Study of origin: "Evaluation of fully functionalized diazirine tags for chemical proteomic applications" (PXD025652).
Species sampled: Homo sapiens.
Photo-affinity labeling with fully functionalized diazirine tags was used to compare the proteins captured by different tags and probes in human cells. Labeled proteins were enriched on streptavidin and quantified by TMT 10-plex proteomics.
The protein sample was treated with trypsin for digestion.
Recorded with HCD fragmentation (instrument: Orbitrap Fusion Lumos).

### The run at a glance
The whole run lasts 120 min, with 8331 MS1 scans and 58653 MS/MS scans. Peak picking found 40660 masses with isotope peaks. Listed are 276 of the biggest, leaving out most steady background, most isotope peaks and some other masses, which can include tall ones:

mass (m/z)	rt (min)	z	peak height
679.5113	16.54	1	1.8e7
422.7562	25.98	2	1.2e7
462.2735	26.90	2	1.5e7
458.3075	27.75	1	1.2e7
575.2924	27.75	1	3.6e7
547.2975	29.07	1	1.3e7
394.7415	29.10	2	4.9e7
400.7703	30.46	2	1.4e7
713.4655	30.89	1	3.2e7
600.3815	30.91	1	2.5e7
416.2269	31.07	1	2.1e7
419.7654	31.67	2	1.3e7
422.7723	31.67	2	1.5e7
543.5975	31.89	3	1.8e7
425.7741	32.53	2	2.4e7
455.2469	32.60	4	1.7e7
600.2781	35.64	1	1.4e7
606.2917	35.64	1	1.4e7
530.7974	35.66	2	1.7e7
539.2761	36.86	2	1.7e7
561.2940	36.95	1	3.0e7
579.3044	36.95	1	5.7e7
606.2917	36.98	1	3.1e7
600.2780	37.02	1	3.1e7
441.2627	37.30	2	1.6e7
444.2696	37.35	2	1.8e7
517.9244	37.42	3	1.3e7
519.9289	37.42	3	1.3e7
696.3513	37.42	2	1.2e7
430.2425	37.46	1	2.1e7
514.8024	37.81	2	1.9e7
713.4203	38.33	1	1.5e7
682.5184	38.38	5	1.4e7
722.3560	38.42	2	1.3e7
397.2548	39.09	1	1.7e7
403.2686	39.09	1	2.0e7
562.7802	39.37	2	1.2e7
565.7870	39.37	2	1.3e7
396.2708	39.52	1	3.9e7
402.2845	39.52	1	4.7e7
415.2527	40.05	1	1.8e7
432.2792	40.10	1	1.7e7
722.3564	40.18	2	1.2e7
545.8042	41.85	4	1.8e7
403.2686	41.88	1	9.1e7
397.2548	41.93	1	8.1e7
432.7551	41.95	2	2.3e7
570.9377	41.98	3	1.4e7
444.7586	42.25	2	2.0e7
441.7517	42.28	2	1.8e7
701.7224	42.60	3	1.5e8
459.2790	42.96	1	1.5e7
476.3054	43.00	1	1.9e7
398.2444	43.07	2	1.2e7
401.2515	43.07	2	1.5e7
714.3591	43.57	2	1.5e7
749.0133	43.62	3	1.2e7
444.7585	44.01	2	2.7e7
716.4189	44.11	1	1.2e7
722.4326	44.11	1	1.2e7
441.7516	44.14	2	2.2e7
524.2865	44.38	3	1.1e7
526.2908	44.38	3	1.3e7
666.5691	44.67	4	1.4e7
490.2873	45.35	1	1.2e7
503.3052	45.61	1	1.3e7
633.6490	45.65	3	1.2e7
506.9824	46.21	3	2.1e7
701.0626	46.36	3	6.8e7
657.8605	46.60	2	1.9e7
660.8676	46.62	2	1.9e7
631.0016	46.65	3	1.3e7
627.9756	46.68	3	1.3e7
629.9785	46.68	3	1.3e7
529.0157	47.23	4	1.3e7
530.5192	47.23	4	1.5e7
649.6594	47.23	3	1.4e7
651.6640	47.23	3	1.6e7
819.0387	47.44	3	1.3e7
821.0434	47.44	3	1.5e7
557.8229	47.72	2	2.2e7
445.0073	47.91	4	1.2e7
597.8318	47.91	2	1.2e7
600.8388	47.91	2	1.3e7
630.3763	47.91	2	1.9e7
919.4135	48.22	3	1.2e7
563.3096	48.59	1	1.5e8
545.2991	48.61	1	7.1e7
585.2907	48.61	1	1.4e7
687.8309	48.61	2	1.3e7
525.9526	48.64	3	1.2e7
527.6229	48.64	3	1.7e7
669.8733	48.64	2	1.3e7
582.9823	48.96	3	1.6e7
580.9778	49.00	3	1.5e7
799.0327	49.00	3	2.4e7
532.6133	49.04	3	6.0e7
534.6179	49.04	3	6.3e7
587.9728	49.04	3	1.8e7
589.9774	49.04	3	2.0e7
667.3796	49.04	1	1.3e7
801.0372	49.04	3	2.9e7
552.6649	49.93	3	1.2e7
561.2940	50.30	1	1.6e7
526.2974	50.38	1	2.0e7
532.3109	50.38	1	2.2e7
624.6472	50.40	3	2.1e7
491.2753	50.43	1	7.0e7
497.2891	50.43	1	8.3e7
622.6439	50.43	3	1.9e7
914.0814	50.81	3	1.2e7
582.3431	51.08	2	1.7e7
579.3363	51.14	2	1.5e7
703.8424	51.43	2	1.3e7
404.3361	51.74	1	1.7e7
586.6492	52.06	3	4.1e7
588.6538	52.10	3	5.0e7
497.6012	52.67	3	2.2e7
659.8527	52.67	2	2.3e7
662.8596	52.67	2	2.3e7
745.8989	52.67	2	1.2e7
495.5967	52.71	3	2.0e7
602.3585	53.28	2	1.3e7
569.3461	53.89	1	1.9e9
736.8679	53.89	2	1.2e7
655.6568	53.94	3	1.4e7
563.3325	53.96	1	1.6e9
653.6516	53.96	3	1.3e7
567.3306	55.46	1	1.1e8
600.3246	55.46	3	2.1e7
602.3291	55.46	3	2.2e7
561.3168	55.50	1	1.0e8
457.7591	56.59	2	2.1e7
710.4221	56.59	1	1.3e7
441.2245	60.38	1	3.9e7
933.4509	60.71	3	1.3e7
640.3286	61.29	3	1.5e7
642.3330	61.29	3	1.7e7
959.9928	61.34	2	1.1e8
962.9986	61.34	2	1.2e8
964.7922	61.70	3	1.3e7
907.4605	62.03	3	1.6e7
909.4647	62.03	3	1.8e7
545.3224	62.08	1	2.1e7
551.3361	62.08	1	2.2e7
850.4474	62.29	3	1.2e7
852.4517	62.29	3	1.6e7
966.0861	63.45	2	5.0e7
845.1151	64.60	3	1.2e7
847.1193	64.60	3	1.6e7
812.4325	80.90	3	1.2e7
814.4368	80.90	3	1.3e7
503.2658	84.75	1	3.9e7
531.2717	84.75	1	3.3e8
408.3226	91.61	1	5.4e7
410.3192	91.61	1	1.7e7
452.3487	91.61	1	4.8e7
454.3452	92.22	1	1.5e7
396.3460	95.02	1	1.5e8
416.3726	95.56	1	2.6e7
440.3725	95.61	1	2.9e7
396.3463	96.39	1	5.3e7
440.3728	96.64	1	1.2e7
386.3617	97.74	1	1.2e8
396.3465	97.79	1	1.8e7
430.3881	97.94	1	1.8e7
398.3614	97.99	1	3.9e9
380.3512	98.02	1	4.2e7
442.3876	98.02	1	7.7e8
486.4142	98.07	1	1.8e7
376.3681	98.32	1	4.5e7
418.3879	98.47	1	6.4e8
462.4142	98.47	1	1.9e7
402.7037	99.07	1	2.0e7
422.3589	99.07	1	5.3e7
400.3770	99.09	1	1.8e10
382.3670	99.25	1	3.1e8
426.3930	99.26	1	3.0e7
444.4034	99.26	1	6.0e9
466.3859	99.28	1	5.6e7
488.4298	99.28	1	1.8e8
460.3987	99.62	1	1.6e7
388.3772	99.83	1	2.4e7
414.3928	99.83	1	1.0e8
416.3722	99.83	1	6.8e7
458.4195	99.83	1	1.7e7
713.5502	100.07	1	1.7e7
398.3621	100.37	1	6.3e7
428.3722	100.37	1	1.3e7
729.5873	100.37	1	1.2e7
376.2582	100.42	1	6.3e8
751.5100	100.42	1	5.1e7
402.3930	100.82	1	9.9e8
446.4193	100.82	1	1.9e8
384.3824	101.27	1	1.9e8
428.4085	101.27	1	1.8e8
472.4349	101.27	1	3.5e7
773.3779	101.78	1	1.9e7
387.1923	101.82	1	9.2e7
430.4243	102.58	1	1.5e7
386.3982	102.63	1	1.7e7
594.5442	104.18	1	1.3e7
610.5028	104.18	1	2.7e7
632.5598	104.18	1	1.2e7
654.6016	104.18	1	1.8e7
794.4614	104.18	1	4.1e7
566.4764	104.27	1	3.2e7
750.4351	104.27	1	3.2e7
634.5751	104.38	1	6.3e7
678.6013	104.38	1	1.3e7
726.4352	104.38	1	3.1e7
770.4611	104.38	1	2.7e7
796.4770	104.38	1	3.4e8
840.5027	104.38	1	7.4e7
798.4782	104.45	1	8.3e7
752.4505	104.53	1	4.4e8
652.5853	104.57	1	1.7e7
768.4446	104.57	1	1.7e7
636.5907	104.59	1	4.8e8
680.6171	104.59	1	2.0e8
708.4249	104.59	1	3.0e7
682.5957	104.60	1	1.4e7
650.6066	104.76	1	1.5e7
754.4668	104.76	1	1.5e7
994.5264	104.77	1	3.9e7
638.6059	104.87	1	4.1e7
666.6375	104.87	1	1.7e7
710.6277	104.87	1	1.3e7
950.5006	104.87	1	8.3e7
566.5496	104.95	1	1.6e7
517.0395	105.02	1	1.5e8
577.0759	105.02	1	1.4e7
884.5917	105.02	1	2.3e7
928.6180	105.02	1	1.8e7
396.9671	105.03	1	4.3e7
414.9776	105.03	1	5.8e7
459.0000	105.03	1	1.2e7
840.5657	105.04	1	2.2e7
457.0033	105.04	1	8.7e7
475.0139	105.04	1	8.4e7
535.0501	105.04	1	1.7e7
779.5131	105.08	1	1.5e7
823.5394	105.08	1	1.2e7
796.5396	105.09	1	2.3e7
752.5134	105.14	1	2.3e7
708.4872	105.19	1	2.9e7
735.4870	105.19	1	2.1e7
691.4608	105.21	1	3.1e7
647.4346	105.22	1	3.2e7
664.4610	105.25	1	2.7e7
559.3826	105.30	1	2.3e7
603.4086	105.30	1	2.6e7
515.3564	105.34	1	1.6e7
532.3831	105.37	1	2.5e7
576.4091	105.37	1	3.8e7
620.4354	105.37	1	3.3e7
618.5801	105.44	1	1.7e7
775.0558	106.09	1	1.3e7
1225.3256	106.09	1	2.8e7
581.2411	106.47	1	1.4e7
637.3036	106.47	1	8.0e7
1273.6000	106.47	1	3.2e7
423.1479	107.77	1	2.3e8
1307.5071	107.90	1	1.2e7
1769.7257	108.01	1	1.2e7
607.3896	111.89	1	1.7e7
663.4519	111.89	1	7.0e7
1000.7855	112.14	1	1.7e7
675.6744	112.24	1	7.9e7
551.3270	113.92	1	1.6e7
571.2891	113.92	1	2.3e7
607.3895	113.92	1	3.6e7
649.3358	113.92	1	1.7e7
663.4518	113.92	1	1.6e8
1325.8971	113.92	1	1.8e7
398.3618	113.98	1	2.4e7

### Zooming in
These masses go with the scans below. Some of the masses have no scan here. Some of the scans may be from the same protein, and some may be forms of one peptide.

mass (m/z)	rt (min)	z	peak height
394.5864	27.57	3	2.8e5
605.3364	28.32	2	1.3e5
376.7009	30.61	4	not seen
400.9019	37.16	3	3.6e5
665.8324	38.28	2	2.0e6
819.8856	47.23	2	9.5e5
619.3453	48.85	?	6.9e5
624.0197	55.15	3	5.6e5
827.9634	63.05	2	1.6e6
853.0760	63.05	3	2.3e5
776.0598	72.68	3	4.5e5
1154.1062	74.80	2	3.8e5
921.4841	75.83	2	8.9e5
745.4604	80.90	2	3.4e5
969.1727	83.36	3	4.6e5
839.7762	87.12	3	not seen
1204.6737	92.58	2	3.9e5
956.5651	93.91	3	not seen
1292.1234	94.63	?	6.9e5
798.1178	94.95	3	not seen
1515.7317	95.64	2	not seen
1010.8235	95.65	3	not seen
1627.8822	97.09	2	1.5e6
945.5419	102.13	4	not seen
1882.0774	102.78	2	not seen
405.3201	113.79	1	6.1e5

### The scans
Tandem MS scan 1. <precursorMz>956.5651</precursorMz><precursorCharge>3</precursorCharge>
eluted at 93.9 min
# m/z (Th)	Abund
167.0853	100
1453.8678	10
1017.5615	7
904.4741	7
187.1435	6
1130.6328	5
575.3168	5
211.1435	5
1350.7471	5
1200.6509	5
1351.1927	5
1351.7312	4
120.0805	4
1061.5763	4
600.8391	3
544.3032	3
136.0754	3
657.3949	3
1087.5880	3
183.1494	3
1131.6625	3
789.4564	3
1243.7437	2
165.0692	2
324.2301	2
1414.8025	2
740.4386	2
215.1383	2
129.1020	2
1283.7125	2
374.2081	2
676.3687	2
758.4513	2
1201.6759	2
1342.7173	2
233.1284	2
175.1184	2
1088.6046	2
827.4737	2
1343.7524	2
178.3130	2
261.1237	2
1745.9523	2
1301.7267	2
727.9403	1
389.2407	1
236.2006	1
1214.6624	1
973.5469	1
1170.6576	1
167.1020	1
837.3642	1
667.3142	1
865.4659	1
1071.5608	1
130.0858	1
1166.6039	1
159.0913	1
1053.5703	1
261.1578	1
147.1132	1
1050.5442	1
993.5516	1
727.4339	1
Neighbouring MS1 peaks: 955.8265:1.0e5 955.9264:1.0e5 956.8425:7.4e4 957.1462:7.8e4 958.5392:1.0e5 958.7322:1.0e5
Candidates, best first:
  TIPYLGLLTSQNLPLLLLDLTWLEK: good
Protein: NADH-ubiquinone oxidoreductase chain 5 (MT-ND5, P03915)
Marked peaks:
- y12, 1453.8678
- y8, 1017.5615
- y7, 904.4741
- a2, 187.1435
- y9, 1130.6328
- y4, 575.3168
- Imm-Y, 136.0754
- internal PYLGLL, 657.3949
- y20-H2O++, 1131.6625
- y6, 789.4564
- y10, 1243.7437
- internal LPL, 324.2301
- b13, 1414.8025
- b7-H2O, 740.4386
- b2, 215.1383
- y1-H2O, 129.1020
- b12-H2O, 1283.7125
- internal IPY, 374.2081
- y5, 676.3687
- b7, 758.4513
- b12, 1301.7267
- y12++ iso1, 727.9403
- y3, 389.2407
- b11-NH3, 1170.6576
- y1-NH3, 130.0858
- Imm-W, 159.0913
- y1, 147.1132
- y12++, 727.4339

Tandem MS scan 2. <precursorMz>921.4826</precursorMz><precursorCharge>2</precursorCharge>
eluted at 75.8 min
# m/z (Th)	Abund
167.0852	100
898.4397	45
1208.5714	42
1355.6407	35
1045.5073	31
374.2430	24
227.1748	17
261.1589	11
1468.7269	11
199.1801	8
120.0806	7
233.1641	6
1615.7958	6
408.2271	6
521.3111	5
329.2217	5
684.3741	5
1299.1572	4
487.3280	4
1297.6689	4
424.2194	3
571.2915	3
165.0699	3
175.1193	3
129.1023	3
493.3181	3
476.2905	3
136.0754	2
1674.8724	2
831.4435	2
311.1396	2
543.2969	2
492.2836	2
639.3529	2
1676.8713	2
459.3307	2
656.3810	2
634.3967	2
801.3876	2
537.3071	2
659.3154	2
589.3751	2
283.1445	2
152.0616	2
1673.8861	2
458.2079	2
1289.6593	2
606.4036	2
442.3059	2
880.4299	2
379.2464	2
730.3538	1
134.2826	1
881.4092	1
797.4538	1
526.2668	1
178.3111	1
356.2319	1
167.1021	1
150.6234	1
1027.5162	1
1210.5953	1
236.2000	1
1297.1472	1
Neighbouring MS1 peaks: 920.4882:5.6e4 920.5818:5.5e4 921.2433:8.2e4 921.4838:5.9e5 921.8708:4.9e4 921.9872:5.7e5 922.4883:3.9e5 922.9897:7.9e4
Candidates, best first:
  ILFLFYFPAAYYASR: firm
Protein: Glucose-6-phosphatase 3 (G6PC3, Q9BUM1)
Marked peaks:
- y8, 898.4397
- y10, 1208.5714
- y11, 1355.6407
- y9, 1045.5073
- b3, 374.2430
- b2, 227.1748
- internal LF, 261.1589
- y12, 1468.7269
- a2, 199.1801
- Imm-F, 120.0806
- internal LF-CO, 233.1641
- y13, 1615.7958
- internal FLF, 408.2271
- internal LFLF, 521.3111
- b4, 487.3280
- internal LFY, 424.2194
- internal FLFY, 571.2915
- y1, 175.1193
- Imm-Y, 136.0754
- internal FY, 311.1396
- a4, 459.3307
- b5, 634.3967
- y7, 801.3876
- y5, 659.3154
- internal FY-CO, 283.1445
- internal FYF, 458.2079
- a5, 606.4036
- y8-H2O, 880.4299
- y6, 730.3538
- y8-NH3, 881.4092
- b6, 797.4538
- b3-H2O, 356.2319

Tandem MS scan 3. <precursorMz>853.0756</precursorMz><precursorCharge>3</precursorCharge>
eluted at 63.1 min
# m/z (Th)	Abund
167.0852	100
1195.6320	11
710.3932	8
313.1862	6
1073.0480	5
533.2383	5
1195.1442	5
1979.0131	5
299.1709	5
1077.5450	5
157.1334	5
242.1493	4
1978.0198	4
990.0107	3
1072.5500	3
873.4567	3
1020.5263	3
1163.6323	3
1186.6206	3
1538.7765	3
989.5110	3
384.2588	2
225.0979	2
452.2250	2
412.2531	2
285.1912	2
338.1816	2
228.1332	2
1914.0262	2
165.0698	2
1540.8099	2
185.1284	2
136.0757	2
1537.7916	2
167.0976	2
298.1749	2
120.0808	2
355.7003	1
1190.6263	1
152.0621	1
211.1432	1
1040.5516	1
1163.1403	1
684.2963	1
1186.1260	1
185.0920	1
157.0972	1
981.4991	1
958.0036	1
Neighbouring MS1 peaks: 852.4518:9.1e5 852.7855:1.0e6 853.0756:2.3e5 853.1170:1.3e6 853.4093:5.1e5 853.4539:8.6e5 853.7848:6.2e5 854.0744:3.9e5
Candidates, best first:
  SPLC[Carbamidomethyl]TFYFSNM[Oxidation]LGFYPSITHR at M+3: good
Protein: NADH-ubiquinone oxidoreductase chain 5 (MT-ND5, P03915)
Marked peaks:
- y6, 710.3932
- y9, 1077.5450
- y7, 873.4567
- y8, 1020.5263
- Imm-Y, 136.0757
- b3, 298.1749
- Imm-F, 120.0808
- y6++, 355.7003
- y10, 1190.6263
- b2, 185.0920
- a2, 157.0972

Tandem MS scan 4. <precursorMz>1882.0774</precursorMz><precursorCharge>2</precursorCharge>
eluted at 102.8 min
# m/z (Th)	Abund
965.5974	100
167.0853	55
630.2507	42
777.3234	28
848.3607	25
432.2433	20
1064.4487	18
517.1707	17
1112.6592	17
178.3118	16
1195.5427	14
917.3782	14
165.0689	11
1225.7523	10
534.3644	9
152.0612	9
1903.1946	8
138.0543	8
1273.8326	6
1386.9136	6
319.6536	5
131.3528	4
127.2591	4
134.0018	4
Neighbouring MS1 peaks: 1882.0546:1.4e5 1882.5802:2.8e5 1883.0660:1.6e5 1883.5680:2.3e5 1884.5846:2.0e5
Candidates, best first:
  [Formyl]-MNENLFASFIAPTILGLPAAVLIILFPPLLIPTSK: tentative
Protein: ATP synthase F(0) complex subunit a (MT-ATP6, P00846), if the peptide is right
Marked peaks:
- y9, 965.5974
- b5, 630.2507
- b6, 777.3234
- b7, 848.3607
- y4, 432.2433
- b9-H2O, 1064.4487
- b4, 517.1707
- y10, 1112.6592
- b10, 1195.5427
- b8-H2O, 917.3782
- y11, 1225.7523
- internal PPLLI, 534.3644
- y18, 1903.1946

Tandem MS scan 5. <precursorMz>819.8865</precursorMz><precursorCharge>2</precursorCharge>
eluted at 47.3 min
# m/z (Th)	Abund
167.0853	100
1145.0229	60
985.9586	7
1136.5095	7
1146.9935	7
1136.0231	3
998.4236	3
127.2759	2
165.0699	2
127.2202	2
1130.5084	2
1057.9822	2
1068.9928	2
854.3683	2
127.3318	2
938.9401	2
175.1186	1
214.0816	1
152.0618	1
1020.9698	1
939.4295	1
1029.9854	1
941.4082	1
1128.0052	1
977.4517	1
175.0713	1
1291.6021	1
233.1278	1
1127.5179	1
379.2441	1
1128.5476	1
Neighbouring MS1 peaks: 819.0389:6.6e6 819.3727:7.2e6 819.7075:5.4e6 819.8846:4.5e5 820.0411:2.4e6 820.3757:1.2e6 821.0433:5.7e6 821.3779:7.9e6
Candidates, best first: not identified

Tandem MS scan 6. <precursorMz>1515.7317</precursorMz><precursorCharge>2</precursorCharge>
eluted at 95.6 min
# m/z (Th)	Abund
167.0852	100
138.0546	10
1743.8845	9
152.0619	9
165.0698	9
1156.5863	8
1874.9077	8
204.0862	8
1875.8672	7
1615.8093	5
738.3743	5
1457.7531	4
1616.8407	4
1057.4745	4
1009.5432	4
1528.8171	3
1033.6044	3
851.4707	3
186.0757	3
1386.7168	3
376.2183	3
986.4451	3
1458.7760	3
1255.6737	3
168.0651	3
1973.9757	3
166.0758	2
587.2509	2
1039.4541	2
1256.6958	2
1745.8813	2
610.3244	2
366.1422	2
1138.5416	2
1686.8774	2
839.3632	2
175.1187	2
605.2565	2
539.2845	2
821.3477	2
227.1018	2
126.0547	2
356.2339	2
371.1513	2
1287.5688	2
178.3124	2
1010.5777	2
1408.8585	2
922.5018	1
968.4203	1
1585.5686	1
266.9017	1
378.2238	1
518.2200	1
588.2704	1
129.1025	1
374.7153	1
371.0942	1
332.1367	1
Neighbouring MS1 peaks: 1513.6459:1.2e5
Candidates, best first:
  SGPEYASFFAVMGASAAMVFSALGAAYGTAK: good
Protein: V-type proton ATPase 16 kDa proteolipid subunit c (ATP6V0C, P27449)
Marked peaks:
- y19, 1743.8845
- y12, 1156.5863
- y20, 1874.9077
- y17, 1615.8093
- y8, 738.3743
- y15, 1457.7531
- b10, 1057.4745
- y11, 1009.5432
- y9, 851.4707
- y14, 1386.7168
- y4, 376.2183
- b9, 986.4451
- y13, 1255.6737
- y21, 1973.9757
- b6-H2O, 587.2509
- b10-H2O, 1039.4541
- y6, 610.3244
- b11-H2O, 1138.5416
- y18, 1686.8774
- b8, 839.3632
- b6, 605.2565
- y5, 539.2845
- b8-H2O, 821.3477
- b4, 371.1513
- b12, 1287.5688
- y10, 922.5018
- b9-H2O, 968.4203
- y1-H2O, 129.1025

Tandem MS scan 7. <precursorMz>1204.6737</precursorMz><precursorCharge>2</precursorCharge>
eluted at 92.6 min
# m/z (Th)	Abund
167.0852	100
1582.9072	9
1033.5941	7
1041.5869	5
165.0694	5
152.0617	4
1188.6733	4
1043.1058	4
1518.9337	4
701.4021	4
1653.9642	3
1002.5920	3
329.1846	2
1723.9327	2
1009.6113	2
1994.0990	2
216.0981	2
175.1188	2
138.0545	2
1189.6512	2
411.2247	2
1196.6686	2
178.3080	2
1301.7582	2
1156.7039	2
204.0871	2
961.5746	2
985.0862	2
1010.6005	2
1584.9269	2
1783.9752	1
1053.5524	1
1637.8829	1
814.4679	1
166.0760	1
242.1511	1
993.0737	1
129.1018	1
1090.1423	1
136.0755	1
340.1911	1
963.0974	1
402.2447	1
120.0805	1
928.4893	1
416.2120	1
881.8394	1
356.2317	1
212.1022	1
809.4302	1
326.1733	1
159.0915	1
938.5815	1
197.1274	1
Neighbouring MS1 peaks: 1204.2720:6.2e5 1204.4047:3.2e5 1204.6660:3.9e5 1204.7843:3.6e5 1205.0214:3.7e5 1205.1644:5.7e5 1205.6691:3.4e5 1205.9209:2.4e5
Candidates, best first:
  SQLSPLEAPALLWGLLM[Oxidation]AVGAVR: good
Protein: Lipase maturation factor 2 (LMF2, Q9BU23)
Marked peaks:
- y15, 1582.9072
- y11, 1188.6733
- y16, 1653.9642
- y10, 1002.5920
- b3, 329.1846
- b2, 216.0981
- y1, 175.1188
- y12, 1301.7582
- y4, 402.2447
- b4, 416.2120
- Imm-W, 159.0915
- y10-CH4SO, 938.5815

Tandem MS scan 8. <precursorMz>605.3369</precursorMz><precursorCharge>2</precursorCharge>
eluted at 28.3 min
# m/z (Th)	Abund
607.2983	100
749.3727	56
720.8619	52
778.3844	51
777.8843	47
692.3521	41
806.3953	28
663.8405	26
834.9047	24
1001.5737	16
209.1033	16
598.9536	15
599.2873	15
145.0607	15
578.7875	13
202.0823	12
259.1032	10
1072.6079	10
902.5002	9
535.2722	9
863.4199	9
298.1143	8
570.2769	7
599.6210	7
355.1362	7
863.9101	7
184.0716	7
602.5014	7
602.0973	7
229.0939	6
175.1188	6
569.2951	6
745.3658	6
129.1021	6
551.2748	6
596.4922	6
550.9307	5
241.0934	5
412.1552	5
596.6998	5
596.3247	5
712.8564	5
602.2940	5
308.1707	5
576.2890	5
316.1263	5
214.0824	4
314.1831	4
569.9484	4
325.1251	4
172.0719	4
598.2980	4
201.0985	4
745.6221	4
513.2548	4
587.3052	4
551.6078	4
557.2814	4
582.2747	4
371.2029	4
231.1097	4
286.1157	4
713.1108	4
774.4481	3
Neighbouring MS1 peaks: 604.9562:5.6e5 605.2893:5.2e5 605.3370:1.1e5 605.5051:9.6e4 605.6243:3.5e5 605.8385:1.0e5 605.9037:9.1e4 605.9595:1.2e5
Candidates, best first:
  HAVQLNVTATR: good
Protein: Fatty acyl-CoA reductase 2 (FAR2, Q96K12)
Marked peaks:
- y9, 1001.5737
- b2, 209.1033
- y10, 1072.6079
- y8, 902.5002
- y1, 175.1188
- prec-H2O++, 596.3247
- b3, 308.1707
- y7, 774.4481

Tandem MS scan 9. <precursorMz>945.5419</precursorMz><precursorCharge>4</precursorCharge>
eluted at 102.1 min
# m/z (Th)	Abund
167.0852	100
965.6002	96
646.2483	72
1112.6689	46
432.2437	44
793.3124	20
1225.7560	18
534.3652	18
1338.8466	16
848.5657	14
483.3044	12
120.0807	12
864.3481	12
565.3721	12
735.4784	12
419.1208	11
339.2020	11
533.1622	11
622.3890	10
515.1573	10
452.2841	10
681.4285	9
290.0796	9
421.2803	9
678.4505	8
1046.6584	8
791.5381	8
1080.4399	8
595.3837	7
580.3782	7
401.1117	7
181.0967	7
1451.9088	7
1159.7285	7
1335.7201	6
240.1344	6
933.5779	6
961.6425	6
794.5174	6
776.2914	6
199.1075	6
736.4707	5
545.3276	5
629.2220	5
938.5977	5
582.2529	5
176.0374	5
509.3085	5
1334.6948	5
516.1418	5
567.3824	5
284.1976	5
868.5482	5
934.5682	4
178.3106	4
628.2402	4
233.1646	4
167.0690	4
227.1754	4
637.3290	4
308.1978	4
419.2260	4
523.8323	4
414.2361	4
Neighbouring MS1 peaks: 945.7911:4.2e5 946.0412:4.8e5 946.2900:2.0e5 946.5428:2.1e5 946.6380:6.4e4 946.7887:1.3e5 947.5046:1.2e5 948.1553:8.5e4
Candidates, best first:
  [Formyl]-M[Oxidation]NENLFASFIAPTILGLPAAVLIILFPPLLIPTSK: speculative
Protein: ATP synthase F(0) complex subunit a (MT-ATP6, P00846), if the peptide is right
Marked peaks:
- y9, 965.6002
- b5, 646.2483
- y10, 1112.6689
- y4, 432.2437
- b6, 793.3124
- y11, 1225.7560
- internal PPLLI, 534.3652
- y12, 1338.8466
- y9++, 483.3044
- Imm-F, 120.0807
- b7, 864.3481
- internal PAAVLI, 565.3721
- b3, 419.1208
- internal GLPA, 339.2020
- b4, 533.1622
- b4-H2O, 515.1573
- internal PAAVL, 452.2841
- b2, 290.0796
- internal PPLL, 421.2803
- b9-H2O, 1080.4399
- internal PTILGL, 595.3837
- b3-H2O, 401.1117
- internal PT-H2O, 181.0967
- y13, 1451.9088
- internal PAA, 240.1344
- b6-NH3, 776.2914
- internal PT, 199.1075
- y5, 545.3276
- b5-NH3, 629.2220
- b5-CH4SO, 582.2529
- b1, 176.0374
- b4-NH3, 516.1418
- internal ILG, 284.1976
- y8, 868.5482
- b5-H2O, 628.2402
- internal IL, 227.1754
- internal PPL, 308.1978
- internal LFAS, 419.2260
- y4-H2O, 414.2361

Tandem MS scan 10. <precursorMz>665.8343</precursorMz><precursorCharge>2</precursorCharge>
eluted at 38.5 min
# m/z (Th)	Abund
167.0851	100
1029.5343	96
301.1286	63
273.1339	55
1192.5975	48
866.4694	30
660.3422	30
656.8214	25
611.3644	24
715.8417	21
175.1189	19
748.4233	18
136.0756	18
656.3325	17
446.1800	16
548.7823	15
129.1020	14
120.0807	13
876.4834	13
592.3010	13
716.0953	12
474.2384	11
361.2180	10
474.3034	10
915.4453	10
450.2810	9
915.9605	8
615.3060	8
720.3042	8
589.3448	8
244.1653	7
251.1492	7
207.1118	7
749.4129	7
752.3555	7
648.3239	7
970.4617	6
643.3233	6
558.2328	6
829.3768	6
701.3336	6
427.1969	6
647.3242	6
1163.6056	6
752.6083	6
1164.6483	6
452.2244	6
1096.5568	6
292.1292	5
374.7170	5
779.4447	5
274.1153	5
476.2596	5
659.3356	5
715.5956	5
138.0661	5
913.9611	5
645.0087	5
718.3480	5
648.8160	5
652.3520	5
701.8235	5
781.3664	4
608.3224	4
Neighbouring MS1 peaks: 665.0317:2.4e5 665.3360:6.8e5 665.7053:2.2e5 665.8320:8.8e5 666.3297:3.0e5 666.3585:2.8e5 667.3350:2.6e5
Candidates, best first:
  FSGYQHHLSVR: firm
Protein: Ceroid-lipofuscinosis neuronal protein 6 (CLN6, Q9NWW5)
Marked peaks:
- prec-H2O++, 656.8214
- y5, 611.3644
- y1, 175.1189
- y6, 748.4233
- Imm-Y, 136.0756
- y9++, 548.7823
- Imm-F, 120.0807
- y7, 876.4834
- y10++, 592.3010
- y3, 361.2180
- y4, 474.3034
- b6, 720.3042
- a2, 207.1118
- b8, 970.4617
- y9, 1096.5568
- b3, 292.1292
- y6++, 374.7170
- b3-H2O, 274.1153

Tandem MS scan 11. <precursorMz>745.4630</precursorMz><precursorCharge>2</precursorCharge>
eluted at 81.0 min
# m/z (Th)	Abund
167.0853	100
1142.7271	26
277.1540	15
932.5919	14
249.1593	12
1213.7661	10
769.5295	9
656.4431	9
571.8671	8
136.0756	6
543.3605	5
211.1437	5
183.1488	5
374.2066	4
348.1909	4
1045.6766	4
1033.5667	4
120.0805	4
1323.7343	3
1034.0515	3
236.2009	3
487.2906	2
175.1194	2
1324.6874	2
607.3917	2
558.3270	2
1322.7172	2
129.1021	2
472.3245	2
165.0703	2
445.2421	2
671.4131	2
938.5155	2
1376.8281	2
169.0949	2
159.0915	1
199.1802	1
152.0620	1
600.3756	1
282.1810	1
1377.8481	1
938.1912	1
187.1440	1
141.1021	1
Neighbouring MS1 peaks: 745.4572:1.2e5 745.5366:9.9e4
Candidates, best first:
  IYAPLYLIAAILR: firm
Protein: Transmembrane protein 135 (TMEM135, Q86UB9)
Marked peaks:
- y10, 1142.7271
- b2, 277.1540
- y8, 932.5919
- a2, 249.1593
- y11, 1213.7661
- y7, 769.5295
- y6, 656.4431
- y10++, 571.8671
- Imm-Y, 136.0756
- y5, 543.3605
- internal PL, 211.1437
- internal PL-CO, 183.1488
- internal PLY, 374.2066
- b3, 348.1909
- y9, 1045.6766
- internal PLYL, 487.2906
- y1, 175.1194
- y11++, 607.3917
- b5, 558.3270
- y4, 472.3245
- b4, 445.2421
- internal PLYLIA, 671.4131
- y12, 1376.8281
- internal AP, 169.0949
- internal PLYLI, 600.3756
- internal APL, 282.1810
- internal AP-CO, 141.1021

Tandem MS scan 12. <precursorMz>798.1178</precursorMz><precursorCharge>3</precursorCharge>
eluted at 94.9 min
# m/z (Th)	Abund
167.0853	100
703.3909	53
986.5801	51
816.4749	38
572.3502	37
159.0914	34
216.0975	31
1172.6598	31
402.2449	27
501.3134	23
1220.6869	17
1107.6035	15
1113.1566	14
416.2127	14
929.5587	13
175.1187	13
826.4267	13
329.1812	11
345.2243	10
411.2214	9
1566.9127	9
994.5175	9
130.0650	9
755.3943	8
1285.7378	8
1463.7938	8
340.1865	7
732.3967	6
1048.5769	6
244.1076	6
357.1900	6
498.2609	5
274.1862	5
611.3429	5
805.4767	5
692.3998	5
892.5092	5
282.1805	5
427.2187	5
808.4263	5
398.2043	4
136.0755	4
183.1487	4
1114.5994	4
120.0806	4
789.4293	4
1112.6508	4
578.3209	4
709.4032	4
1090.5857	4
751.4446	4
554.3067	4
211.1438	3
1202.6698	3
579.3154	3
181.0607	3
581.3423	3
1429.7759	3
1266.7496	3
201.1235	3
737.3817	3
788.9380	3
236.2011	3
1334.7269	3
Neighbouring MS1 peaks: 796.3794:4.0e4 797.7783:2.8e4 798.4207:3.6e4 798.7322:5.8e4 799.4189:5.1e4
Compared with scan 7, this peptide measures about 16.00 Da lighter. The peaks in common include that scan's b2, b3, b4, y1 and y4. Moved by the same mass: scan 7's y10 to 986.5801, y11 to 1172.6598, y12 to 1285.7378, y15 to 1566.9127.
Candidates, best first:
  SQLSPLEAPALLWGLLMAVGAVR: firm
Protein: Lipase maturation factor 2 (LMF2, Q9BU23)
Marked peaks:
- y7, 703.3909
- y10, 986.5801
- y8, 816.4749
- y6, 572.3502
- Imm-W, 159.0914
- b2, 216.0975
- y11, 1172.6598
- y4, 402.2449
- y5, 501.3134
- b12, 1220.6869
- b11, 1107.6035
- b4, 416.2127
- y9, 929.5587
- y1, 175.1187
- b8, 826.4267
- b3, 329.1812
- y3, 345.2243
- internal PLEA, 411.2214
- y15, 1566.9127
- b10, 994.5175
- b7, 755.3943
- y12, 1285.7378
- b14, 1463.7938
- internal PLE, 340.1865
- internal WG, 244.1076
- internal LWG, 357.1900
- y2, 274.1862
- internal PAL, 282.1805
- internal SPLE, 427.2187
- b8-H2O, 808.4263
- b4-H2O, 398.2043
- internal PL-CO, 183.1487
- y11-NH3++, 578.3209
- b11-NH3, 1090.5857
- internal PL, 211.1438
- b12-H2O, 1202.6698
- internal PLEAPA, 579.3154
- internal PALLW, 581.3423
- internal LS, 201.1235
- b7-H2O, 737.3817

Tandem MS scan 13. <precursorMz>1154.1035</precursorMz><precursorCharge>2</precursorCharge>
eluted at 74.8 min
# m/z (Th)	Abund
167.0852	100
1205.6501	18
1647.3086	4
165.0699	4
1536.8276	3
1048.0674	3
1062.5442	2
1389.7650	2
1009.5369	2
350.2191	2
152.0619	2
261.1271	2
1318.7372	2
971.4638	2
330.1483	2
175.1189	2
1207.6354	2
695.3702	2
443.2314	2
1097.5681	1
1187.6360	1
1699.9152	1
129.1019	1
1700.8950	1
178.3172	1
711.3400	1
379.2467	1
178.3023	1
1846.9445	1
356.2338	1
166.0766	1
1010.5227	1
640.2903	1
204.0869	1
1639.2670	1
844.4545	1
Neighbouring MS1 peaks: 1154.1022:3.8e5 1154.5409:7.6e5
Candidates, best first:
  M[Oxidation]LSIFYFAIPVGSGLGYIAGSK: good
Protein: Protein spinster homolog 1 (SPNS1, Q9H2V7)
Marked peaks:
- y13, 1205.6501
- y16, 1536.8276
- y15, 1389.7650
- y11, 1009.5369
- b2, 261.1271
- y14, 1318.7372
- b8-H2O, 971.4638
- b3-H2O, 330.1483
- y7, 695.3702
- b4-H2O, 443.2314
- y13-H2O, 1187.6360
- y17, 1699.9152
- y1-H2O, 129.1019
- y18, 1846.9445

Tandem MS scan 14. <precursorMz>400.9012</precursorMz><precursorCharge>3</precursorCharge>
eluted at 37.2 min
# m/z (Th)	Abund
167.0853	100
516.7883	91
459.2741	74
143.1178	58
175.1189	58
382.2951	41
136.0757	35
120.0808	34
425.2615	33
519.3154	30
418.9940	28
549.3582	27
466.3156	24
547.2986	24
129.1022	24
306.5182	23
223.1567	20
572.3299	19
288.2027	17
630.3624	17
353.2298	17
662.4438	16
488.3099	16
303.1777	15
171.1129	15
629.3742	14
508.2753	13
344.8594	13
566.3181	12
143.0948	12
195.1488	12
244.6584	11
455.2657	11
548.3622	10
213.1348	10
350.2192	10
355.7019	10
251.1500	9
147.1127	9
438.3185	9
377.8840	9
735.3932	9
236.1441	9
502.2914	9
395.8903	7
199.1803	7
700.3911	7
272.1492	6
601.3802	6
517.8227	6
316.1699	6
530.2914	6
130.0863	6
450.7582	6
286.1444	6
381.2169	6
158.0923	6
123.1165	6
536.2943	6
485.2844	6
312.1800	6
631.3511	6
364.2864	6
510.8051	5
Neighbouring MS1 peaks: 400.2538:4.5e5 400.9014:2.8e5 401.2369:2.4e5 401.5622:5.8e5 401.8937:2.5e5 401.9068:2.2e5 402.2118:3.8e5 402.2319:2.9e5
Candidates, best first:
  RPVLYFHIR: good
Protein: Potassium channel subfamily K member 1 (KCNK1, O00180)
Marked peaks:
- y1, 175.1189
- Imm-Y, 136.0757
- Imm-F, 120.0808
- y3, 425.2615
- b4, 466.3156
- y4, 572.3299
- y2, 288.2027
- b3, 353.2298
- b5, 629.3742
- y3++, 213.1348
- a4, 438.3185
- y5, 735.3932
- a5, 601.3802
- y1-NH3, 158.0923

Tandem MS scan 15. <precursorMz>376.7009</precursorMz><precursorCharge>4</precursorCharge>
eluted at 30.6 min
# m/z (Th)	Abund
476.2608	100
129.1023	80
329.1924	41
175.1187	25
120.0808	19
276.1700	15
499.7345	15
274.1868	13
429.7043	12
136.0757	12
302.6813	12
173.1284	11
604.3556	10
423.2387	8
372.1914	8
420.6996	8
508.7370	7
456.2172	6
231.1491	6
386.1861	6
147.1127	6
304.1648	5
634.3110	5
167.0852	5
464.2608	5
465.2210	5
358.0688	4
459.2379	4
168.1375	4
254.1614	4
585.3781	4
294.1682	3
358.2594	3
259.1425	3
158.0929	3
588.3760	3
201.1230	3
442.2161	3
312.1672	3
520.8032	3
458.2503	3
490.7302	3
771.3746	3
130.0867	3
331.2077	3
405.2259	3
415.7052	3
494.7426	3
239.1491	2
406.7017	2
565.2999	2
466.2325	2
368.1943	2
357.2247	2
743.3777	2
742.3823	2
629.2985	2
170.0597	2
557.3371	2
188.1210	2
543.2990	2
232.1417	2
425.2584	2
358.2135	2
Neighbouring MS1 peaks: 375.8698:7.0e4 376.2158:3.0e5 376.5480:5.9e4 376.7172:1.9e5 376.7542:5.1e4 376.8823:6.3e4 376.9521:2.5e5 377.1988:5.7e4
Candidates, best first:
  VRFAC[Carbamidomethyl]HSASLTVR: firm
Protein: Non-POU domain-containing octamer-binding protein (NONO, Q15233)
Marked peaks:
- y1, 175.1187
- b2-NH3++, 120.0808
- b9-H2O++, 499.7345
- y2, 274.1868
- b7++, 429.7043
- b7-H2O++, 420.6996
- b9++, 508.7370
- b8-H2O++, 456.2172
- b6++, 386.1861
- b5, 634.3110
- b8++, 465.2210
- y1-NH3, 158.0929
- b6, 771.3746
- b2-NH3, 239.1491
- y3-H2O, 357.2247
- a6, 743.3777
- y5-H2O, 557.3371
- y3++, 188.1210

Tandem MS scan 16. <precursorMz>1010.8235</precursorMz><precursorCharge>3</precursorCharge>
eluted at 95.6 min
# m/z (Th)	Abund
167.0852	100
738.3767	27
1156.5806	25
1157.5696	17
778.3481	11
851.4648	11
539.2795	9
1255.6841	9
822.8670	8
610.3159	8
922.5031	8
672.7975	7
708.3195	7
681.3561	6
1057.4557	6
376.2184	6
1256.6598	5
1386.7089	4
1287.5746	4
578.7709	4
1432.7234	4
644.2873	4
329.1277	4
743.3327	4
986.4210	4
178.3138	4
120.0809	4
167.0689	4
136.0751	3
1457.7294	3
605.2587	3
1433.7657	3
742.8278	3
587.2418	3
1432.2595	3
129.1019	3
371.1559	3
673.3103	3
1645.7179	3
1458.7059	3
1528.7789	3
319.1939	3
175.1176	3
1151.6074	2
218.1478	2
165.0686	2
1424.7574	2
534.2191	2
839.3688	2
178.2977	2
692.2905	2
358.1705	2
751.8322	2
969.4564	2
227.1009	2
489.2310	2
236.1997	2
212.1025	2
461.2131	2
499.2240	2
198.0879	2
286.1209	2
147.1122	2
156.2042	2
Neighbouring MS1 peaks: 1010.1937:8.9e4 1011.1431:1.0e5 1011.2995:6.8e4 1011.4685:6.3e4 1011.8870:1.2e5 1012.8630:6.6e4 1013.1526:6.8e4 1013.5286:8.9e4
Same neutral mass as scan 6, at another charge and at about the same time. Shared peaks include that scan's y6, y8, y9, y10, y12, y13, y14 and y15.
Candidates, best first:
  SGPEYASFFAVMGASAAMVFSALGAAYGTAK: good
Protein: V-type proton ATPase 16 kDa proteolipid subunit c (ATP6V0C, P27449)
Marked peaks:
- y8, 738.3767
- y12, 1156.5806
- y9, 851.4648
- y5, 539.2795
- y13, 1255.6841
- y6, 610.3159
- y10, 922.5031
- y7, 681.3561
- b10, 1057.4557
- y4, 376.2184
- y14, 1386.7089
- b12, 1287.5746
- b9, 986.4210
- Imm-F, 120.0809
- Imm-Y, 136.0751
- y15, 1457.7294
- b6, 605.2587
- b6-H2O, 587.2418
- y1-H2O, 129.1019
- b4, 371.1559
- y16, 1528.7789
- y3, 319.1939
- y2, 218.1478
- b5, 534.2191
- b8, 839.3688
- b7, 692.2905
- internal PE, 227.1009
- y1, 147.1122

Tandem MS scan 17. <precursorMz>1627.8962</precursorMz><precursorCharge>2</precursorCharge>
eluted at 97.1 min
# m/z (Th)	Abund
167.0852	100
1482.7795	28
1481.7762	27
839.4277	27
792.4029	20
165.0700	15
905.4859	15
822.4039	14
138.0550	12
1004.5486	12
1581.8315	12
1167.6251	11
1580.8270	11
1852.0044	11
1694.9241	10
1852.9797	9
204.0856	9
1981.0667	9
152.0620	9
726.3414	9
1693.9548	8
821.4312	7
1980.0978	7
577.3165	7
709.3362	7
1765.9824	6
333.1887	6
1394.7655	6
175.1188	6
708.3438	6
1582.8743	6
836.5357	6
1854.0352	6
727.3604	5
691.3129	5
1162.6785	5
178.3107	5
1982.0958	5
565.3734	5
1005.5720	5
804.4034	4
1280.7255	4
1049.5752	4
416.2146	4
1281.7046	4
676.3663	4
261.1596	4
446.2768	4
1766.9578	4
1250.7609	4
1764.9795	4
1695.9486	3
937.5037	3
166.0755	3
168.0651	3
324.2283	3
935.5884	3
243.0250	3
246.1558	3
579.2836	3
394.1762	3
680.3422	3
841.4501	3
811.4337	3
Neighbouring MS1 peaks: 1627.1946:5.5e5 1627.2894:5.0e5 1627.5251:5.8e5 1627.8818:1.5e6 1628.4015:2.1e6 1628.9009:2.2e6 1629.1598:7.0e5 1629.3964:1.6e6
Candidates, best first:
  LFYTSNIPIILQSALVSNLYVISQMLSAR: firm
Protein: Protein transport protein Sec61 subunit alpha isoform 1 (SEC61A1, P61619)
Marked peaks:
- y13 iso1, 1482.7795
- y13, 1481.7762
- b7, 839.4277
- y7, 792.4029
- y8, 905.4859
- b7-NH3, 822.4039
- y9, 1004.5486
- y14 iso1, 1581.8315
- y10, 1167.6251
- y14, 1580.8270
- y17, 1852.0044
- b6, 726.3414
- y15, 1693.9548
- b7-H2O, 821.4312
- y18, 1980.0978
- y5, 577.3165
- y16 iso1, 1765.9824
- y3, 333.1887
- y12, 1394.7655
- y1, 175.1188
- b6-H2O, 708.3438
- internal PIILQ, 565.3734
- y11, 1280.7255
- b9, 1049.5752
- internal TSNI, 416.2146
- b2, 261.1596
- y4, 446.2768
- y16, 1764.9795
- internal IPI, 324.2283
- y2, 246.1558
- a7, 811.4337

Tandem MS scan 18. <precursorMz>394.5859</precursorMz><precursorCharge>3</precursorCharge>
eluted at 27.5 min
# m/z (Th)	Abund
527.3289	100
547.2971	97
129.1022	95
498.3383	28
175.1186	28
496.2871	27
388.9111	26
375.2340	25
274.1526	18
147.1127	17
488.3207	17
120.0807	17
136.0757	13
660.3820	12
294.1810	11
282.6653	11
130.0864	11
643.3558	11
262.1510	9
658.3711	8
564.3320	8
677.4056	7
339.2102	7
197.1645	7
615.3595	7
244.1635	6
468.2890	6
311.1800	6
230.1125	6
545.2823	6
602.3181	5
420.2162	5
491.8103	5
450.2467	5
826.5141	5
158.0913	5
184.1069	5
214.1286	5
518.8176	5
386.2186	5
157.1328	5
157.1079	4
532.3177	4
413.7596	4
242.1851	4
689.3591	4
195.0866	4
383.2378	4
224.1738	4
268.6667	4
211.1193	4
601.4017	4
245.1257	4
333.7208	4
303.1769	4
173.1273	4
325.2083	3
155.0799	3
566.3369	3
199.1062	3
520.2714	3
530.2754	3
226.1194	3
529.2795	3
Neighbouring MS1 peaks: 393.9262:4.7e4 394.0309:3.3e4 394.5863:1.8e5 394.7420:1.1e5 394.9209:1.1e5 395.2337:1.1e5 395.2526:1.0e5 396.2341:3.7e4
Candidates, best first:
  KARPQLILSR: firm
Protein: Polynucleotide 5'-hydroxyl-kinase NOL9 (NOL9, Q5SY16)
Marked peaks:
- y9++, 527.3289
- y1, 175.1186
- prec-NH3+++, 388.9111
- y3, 375.2340
- y4, 488.3207
- b5-NH3++, 282.6653
- y2, 262.1510
- b6-NH3, 677.4056
- b3-NH3, 339.2102
- y8++, 491.8103
- y7, 826.5141
- y1-NH3, 158.0913
- y9-NH3++, 518.8176
- y1-H2O, 157.1079
- y7++, 413.7596
- y5, 601.4017
- y2-NH3, 245.1257

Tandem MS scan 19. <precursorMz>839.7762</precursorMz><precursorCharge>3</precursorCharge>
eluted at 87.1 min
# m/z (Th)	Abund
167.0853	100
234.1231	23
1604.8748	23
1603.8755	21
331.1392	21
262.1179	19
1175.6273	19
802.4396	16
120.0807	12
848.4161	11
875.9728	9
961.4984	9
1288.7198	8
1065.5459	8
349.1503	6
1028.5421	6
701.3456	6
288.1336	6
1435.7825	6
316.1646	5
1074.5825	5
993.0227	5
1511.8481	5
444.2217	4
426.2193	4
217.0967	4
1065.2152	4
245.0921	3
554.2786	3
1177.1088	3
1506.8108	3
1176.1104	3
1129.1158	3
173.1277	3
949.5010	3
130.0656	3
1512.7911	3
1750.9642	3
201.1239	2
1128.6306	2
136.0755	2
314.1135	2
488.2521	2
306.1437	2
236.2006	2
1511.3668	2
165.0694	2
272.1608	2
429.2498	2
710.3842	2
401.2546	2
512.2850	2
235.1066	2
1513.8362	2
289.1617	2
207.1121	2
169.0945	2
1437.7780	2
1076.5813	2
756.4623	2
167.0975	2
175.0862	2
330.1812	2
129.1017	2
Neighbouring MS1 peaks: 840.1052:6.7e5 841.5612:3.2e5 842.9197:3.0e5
Candidates, best first:
  NFSIASFFPAFITLLFFQHNR: firm
Protein: Protein FAM8A1 (FAM8A1, Q9UBU6)
Marked peaks:
- a2, 234.1231
- y13 iso1, 1604.8748
- y13, 1603.8755
- b3-H2O, 331.1392
- b2, 262.1179
- y9, 1175.6273
- y13++, 802.4396
- Imm-F, 120.0807
- y6, 848.4161
- y14++, 875.9728
- y7, 961.4984
- y10, 1288.7198
- b3, 349.1503
- y17++, 1028.5421
- y5, 701.3456
- internal ASF-H2O, 288.1336
- y11, 1435.7825
- internal FPA, 316.1646
- y8, 1074.5825
- y16++, 993.0227
- b4-H2O, 444.2217
- y3, 426.2193
- internal FS-H2O, 217.0967
- b2-NH3, 245.0921
- y4, 554.2786
- y12, 1506.8108
- internal SI-CO, 173.1277
- y15++, 949.5010
- internal SI, 201.1239
- internal ASF, 306.1437
- internal SIA, 272.1608
- internal PAFI, 429.2498
- internal FS, 235.1066
- y2, 289.1617
- internal FS-CO, 207.1121

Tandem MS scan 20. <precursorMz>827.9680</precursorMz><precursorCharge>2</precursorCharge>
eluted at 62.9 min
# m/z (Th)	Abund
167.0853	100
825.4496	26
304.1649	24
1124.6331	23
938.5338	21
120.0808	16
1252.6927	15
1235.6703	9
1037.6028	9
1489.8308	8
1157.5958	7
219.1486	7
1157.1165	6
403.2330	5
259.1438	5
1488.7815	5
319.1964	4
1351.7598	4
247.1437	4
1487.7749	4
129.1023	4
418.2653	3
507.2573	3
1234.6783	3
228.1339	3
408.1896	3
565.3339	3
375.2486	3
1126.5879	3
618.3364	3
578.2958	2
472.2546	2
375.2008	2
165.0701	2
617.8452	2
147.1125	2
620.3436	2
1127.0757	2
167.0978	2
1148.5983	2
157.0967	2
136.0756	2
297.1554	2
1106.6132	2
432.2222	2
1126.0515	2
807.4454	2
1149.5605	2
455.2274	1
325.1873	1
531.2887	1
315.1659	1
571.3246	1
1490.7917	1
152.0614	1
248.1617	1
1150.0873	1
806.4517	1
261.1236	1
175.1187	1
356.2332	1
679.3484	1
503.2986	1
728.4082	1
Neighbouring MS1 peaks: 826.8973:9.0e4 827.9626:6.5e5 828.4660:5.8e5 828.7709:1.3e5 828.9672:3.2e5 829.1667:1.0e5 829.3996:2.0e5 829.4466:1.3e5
Candidates, best first:
  GVFVQSVLPYFVATK: good
Protein: Very-long-chain 3-oxoacyl-CoA reductase (HSD17B12, Q53GQ0)
Marked peaks:
- y7, 825.4496
- b3, 304.1649
- y10, 1124.6331
- y8, 938.5338
- Imm-F, 120.0808
- y11, 1252.6927
- y11-NH3, 1235.6703
- y9, 1037.6028
- internal VF-CO, 219.1486
- b4, 403.2330
- y3, 319.1964
- y12, 1351.7598
- internal VF, 247.1437
- a2, 129.1023
- y4, 418.2653
- internal PYFV, 507.2573
- y11-H2O, 1234.6783
- internal VQ, 228.1339
- internal PYF, 408.1896
- y5, 565.3339
- internal PYFVA, 578.2958
- internal FVQ, 375.2008
- y11-H2O++, 617.8452
- y1, 147.1125
- b2, 157.0967
- Imm-Y, 136.0756
- internal VQS-H2O, 297.1554
- y10-H2O, 1106.6132
- y7-H2O, 807.4454
- b5, 531.2887
- internal VQS, 315.1659
- b14-H2O, 1490.7917
- y2, 248.1617
- internal PY, 261.1236
- internal PYFVAT, 679.3484
- a5, 503.2986

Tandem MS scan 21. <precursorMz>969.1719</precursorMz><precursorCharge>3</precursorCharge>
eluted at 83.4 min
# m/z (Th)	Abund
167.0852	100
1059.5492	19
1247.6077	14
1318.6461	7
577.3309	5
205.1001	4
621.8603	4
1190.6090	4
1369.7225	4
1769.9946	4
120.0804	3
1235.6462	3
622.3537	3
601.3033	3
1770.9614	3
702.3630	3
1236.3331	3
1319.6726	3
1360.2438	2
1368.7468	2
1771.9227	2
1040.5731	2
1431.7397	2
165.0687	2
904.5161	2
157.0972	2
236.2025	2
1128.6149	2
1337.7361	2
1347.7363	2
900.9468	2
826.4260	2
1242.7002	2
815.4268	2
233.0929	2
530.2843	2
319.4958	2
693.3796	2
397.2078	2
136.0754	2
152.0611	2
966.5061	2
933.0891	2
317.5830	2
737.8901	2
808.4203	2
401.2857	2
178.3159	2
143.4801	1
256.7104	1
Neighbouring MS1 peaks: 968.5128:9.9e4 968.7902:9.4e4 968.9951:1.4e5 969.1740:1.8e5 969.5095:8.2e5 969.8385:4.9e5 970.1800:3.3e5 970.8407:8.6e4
Candidates, best first:
  TMPLTSTSLTIGSLALAGMPFLTGFYSK: good
Protein: NADH-ubiquinone oxidoreductase chain 5 (MT-ND5, P03915)
Marked peaks:
- y9, 1059.5492
- y11, 1247.6077
- y12, 1318.6461
- a2, 205.1001
- y10, 1190.6090
- Imm-F, 120.0804
- y5, 601.3033
- y13, 1431.7397
- b11-H2O, 1128.6149
- y7, 815.4268
- b2, 233.0929
- y9++, 530.2843
- y3, 397.2078
- Imm-Y, 136.0754
- y15++, 808.4203

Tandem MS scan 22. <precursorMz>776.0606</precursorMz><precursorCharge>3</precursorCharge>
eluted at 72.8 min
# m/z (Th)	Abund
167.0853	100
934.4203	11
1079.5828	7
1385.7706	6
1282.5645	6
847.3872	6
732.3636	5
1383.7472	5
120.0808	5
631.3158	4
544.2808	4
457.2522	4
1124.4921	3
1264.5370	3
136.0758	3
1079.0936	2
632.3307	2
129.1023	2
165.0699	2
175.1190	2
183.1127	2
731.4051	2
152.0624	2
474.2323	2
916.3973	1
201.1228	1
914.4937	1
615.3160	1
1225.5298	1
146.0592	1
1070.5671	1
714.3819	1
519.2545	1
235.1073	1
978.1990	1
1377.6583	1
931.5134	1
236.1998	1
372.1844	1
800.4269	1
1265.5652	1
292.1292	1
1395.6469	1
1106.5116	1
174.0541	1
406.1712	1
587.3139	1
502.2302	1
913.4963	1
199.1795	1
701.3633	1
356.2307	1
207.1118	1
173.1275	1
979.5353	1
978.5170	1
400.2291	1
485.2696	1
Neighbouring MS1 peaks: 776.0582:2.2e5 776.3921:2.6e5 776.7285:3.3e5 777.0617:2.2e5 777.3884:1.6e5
Candidates, best first:
  FSGNLLVSLLGTW[Trp->Kynurenin]SDTSSGGPAR: good
Protein: Protein transport protein Sec61 subunit alpha isoform 1 (SEC61A1, P61619)
Marked peaks:
- y10, 934.4203
- y13, 1282.5645
- y9, 847.3872
- y8, 732.3636
- Imm-F, 120.0808
- y7, 631.3158
- y6, 544.2808
- y5, 457.2522
- y11, 1124.4921
- y13-H2O, 1264.5370
- b6, 632.3307
- y1, 175.1190
- b7, 731.4051
- y10-H2O, 916.3973
- b9-NH3, 914.4937
- b6-NH3, 615.3160
- y12, 1225.5298
- b7-NH3, 714.3819
- b5, 519.2545
- b2, 235.1073
- b9, 931.5134
- internal SGNL, 372.1844
- b8-H2O, 800.4269
- b3, 292.1292
- y14, 1395.6469
- b4, 406.1712
- b5-NH3, 502.2302
- a2, 207.1118
- y4, 400.2291

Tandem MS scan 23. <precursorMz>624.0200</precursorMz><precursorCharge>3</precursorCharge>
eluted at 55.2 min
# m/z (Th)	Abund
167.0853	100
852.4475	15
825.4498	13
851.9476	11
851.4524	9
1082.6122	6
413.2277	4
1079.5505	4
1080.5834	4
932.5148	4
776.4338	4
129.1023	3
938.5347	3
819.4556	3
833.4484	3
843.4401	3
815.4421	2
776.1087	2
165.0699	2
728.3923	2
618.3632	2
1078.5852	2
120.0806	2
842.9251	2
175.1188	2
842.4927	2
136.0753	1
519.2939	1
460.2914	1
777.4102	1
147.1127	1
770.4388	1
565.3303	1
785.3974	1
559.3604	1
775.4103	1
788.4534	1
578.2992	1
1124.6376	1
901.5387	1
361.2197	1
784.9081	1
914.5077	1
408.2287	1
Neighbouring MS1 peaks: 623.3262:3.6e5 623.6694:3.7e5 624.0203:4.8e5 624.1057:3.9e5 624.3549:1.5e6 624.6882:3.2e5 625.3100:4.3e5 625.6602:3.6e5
Compared with scan 20, the neutral mass is about 215.12 Da heavier. Shared peaks include that scan's y1, y5, y7, y8 and y10. Shifted by that mass: that scan's b3 to 519.2939 (b5 here), b4 to 618.3632 (b6 here).
Candidates, best first:
  SKGVFVQSVLPYFVATK: firm
Protein: Very-long-chain 3-oxoacyl-CoA reductase (HSD17B12, Q53GQ0)
Marked peaks:
- y7, 825.4498
- y7++, 413.2277
- b9, 932.5148
- b14++, 776.4338
- y1-H2O, 129.1023
- y8, 938.5347
- y15-NH3++, 819.4556
- b8, 833.4484
- b8-H2O, 815.4421
- y6, 728.3923
- b6, 618.3632
- Imm-F, 120.0806
- Imm-Y, 136.0753
- b5, 519.2939
- y1, 147.1127
- y5, 565.3303
- internal PYFVA, 578.2992
- y10, 1124.6376
- b9-H2O, 914.5077
- b8-H2O++, 408.2287

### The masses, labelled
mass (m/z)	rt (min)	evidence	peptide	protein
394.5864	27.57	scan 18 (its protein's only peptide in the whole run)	KARPQLILSR	NOL9 (rests on one peptide)
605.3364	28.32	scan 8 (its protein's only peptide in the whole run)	HAVQLNVTATR	FAR2 (rests on one peptide)
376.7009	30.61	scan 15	VRFAC[Carbamidomethyl]HSASLTVR	NONO
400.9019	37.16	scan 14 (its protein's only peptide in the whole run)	RPVLYFHIR	KCNK1 (rests on one peptide)
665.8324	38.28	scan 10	FSGYQHHLSVR	CLN6
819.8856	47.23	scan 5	unlabelled	-
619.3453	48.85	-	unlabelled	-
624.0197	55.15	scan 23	SKGVFVQSVLPYFVATK	HSD17B12
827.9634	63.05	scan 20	GVFVQSVLPYFVATK	HSD17B12
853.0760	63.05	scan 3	SPLC[Carbamidomethyl]TFYFSNM[Oxidation]LGFYPSITHR at M+3	MT-ND5
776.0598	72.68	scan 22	FSGNLLVSLLGTW[Trp->Kynurenin]SDTSSGGPAR	SEC61A1
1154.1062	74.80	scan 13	M[Oxidation]LSIFYFAIPVGSGLGYIAGSK	SPNS1
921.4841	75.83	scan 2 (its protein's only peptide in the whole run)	ILFLFYFPAAYYASR	G6PC3 (rests on one peptide)
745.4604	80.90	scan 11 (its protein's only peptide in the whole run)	IYAPLYLIAAILR	TMEM135 (rests on one peptide)
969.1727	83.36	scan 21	TMPLTSTSLTIGSLALAGMPFLTGFYSK	MT-ND5
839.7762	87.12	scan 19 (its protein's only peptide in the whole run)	NFSIASFFPAFITLLFFQHNR	FAM8A1 (rests on one peptide)
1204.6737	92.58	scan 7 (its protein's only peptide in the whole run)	SQLSPLEAPALLWGLLM[Oxidation]AVGAVR	LMF2 (rests on one peptide)
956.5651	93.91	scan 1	TIPYLGLLTSQNLPLLLLDLTWLEK	MT-ND5
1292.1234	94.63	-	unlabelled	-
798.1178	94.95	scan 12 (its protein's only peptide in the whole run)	SQLSPLEAPALLWGLLMAVGAVR	LMF2 (rests on one peptide)
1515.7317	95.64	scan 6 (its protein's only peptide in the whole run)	SGPEYASFFAVMGASAAMVFSALGAAYGTAK	ATP6V0C (rests on one peptide)
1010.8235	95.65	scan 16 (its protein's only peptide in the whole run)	SGPEYASFFAVMGASAAMVFSALGAAYGTAK	ATP6V0C (rests on one peptide)
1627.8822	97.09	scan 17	LFYTSNIPIILQSALVSNLYVISQMLSAR	SEC61A1
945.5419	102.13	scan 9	[Formyl]-M[Oxidation]NENLFASFIAPTILGLPAAVLIILFPPLLIPTSK (only a guess)	MT-ATP6, if the peptide is right
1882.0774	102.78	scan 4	[Formyl]-MNENLFASFIAPTILGLPAAVLIILFPPLLIPTSK (only a guess)	MT-ATP6, if the peptide is right
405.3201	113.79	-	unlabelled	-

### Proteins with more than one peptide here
- Scans 1, 3 and 21: 3 peptides of NADH-ubiquinone oxidoreductase chain 5 (MT-ND5, P03915). These scans cover residues 365-392 and 515-560 of its 603 residues.
- Scans 17 and 22: 2 peptides of Protein transport protein Sec61 subunit alpha isoform 1 (SEC61A1, P61619). These scans cover residues 283-334 of its 476 residues.
- Scans 20 and 23: 2 peptides of Very-long-chain 3-oxoacyl-CoA reductase (HSD17B12, Q53GQ0). These scans cover residues 222-238 of its 312 residues.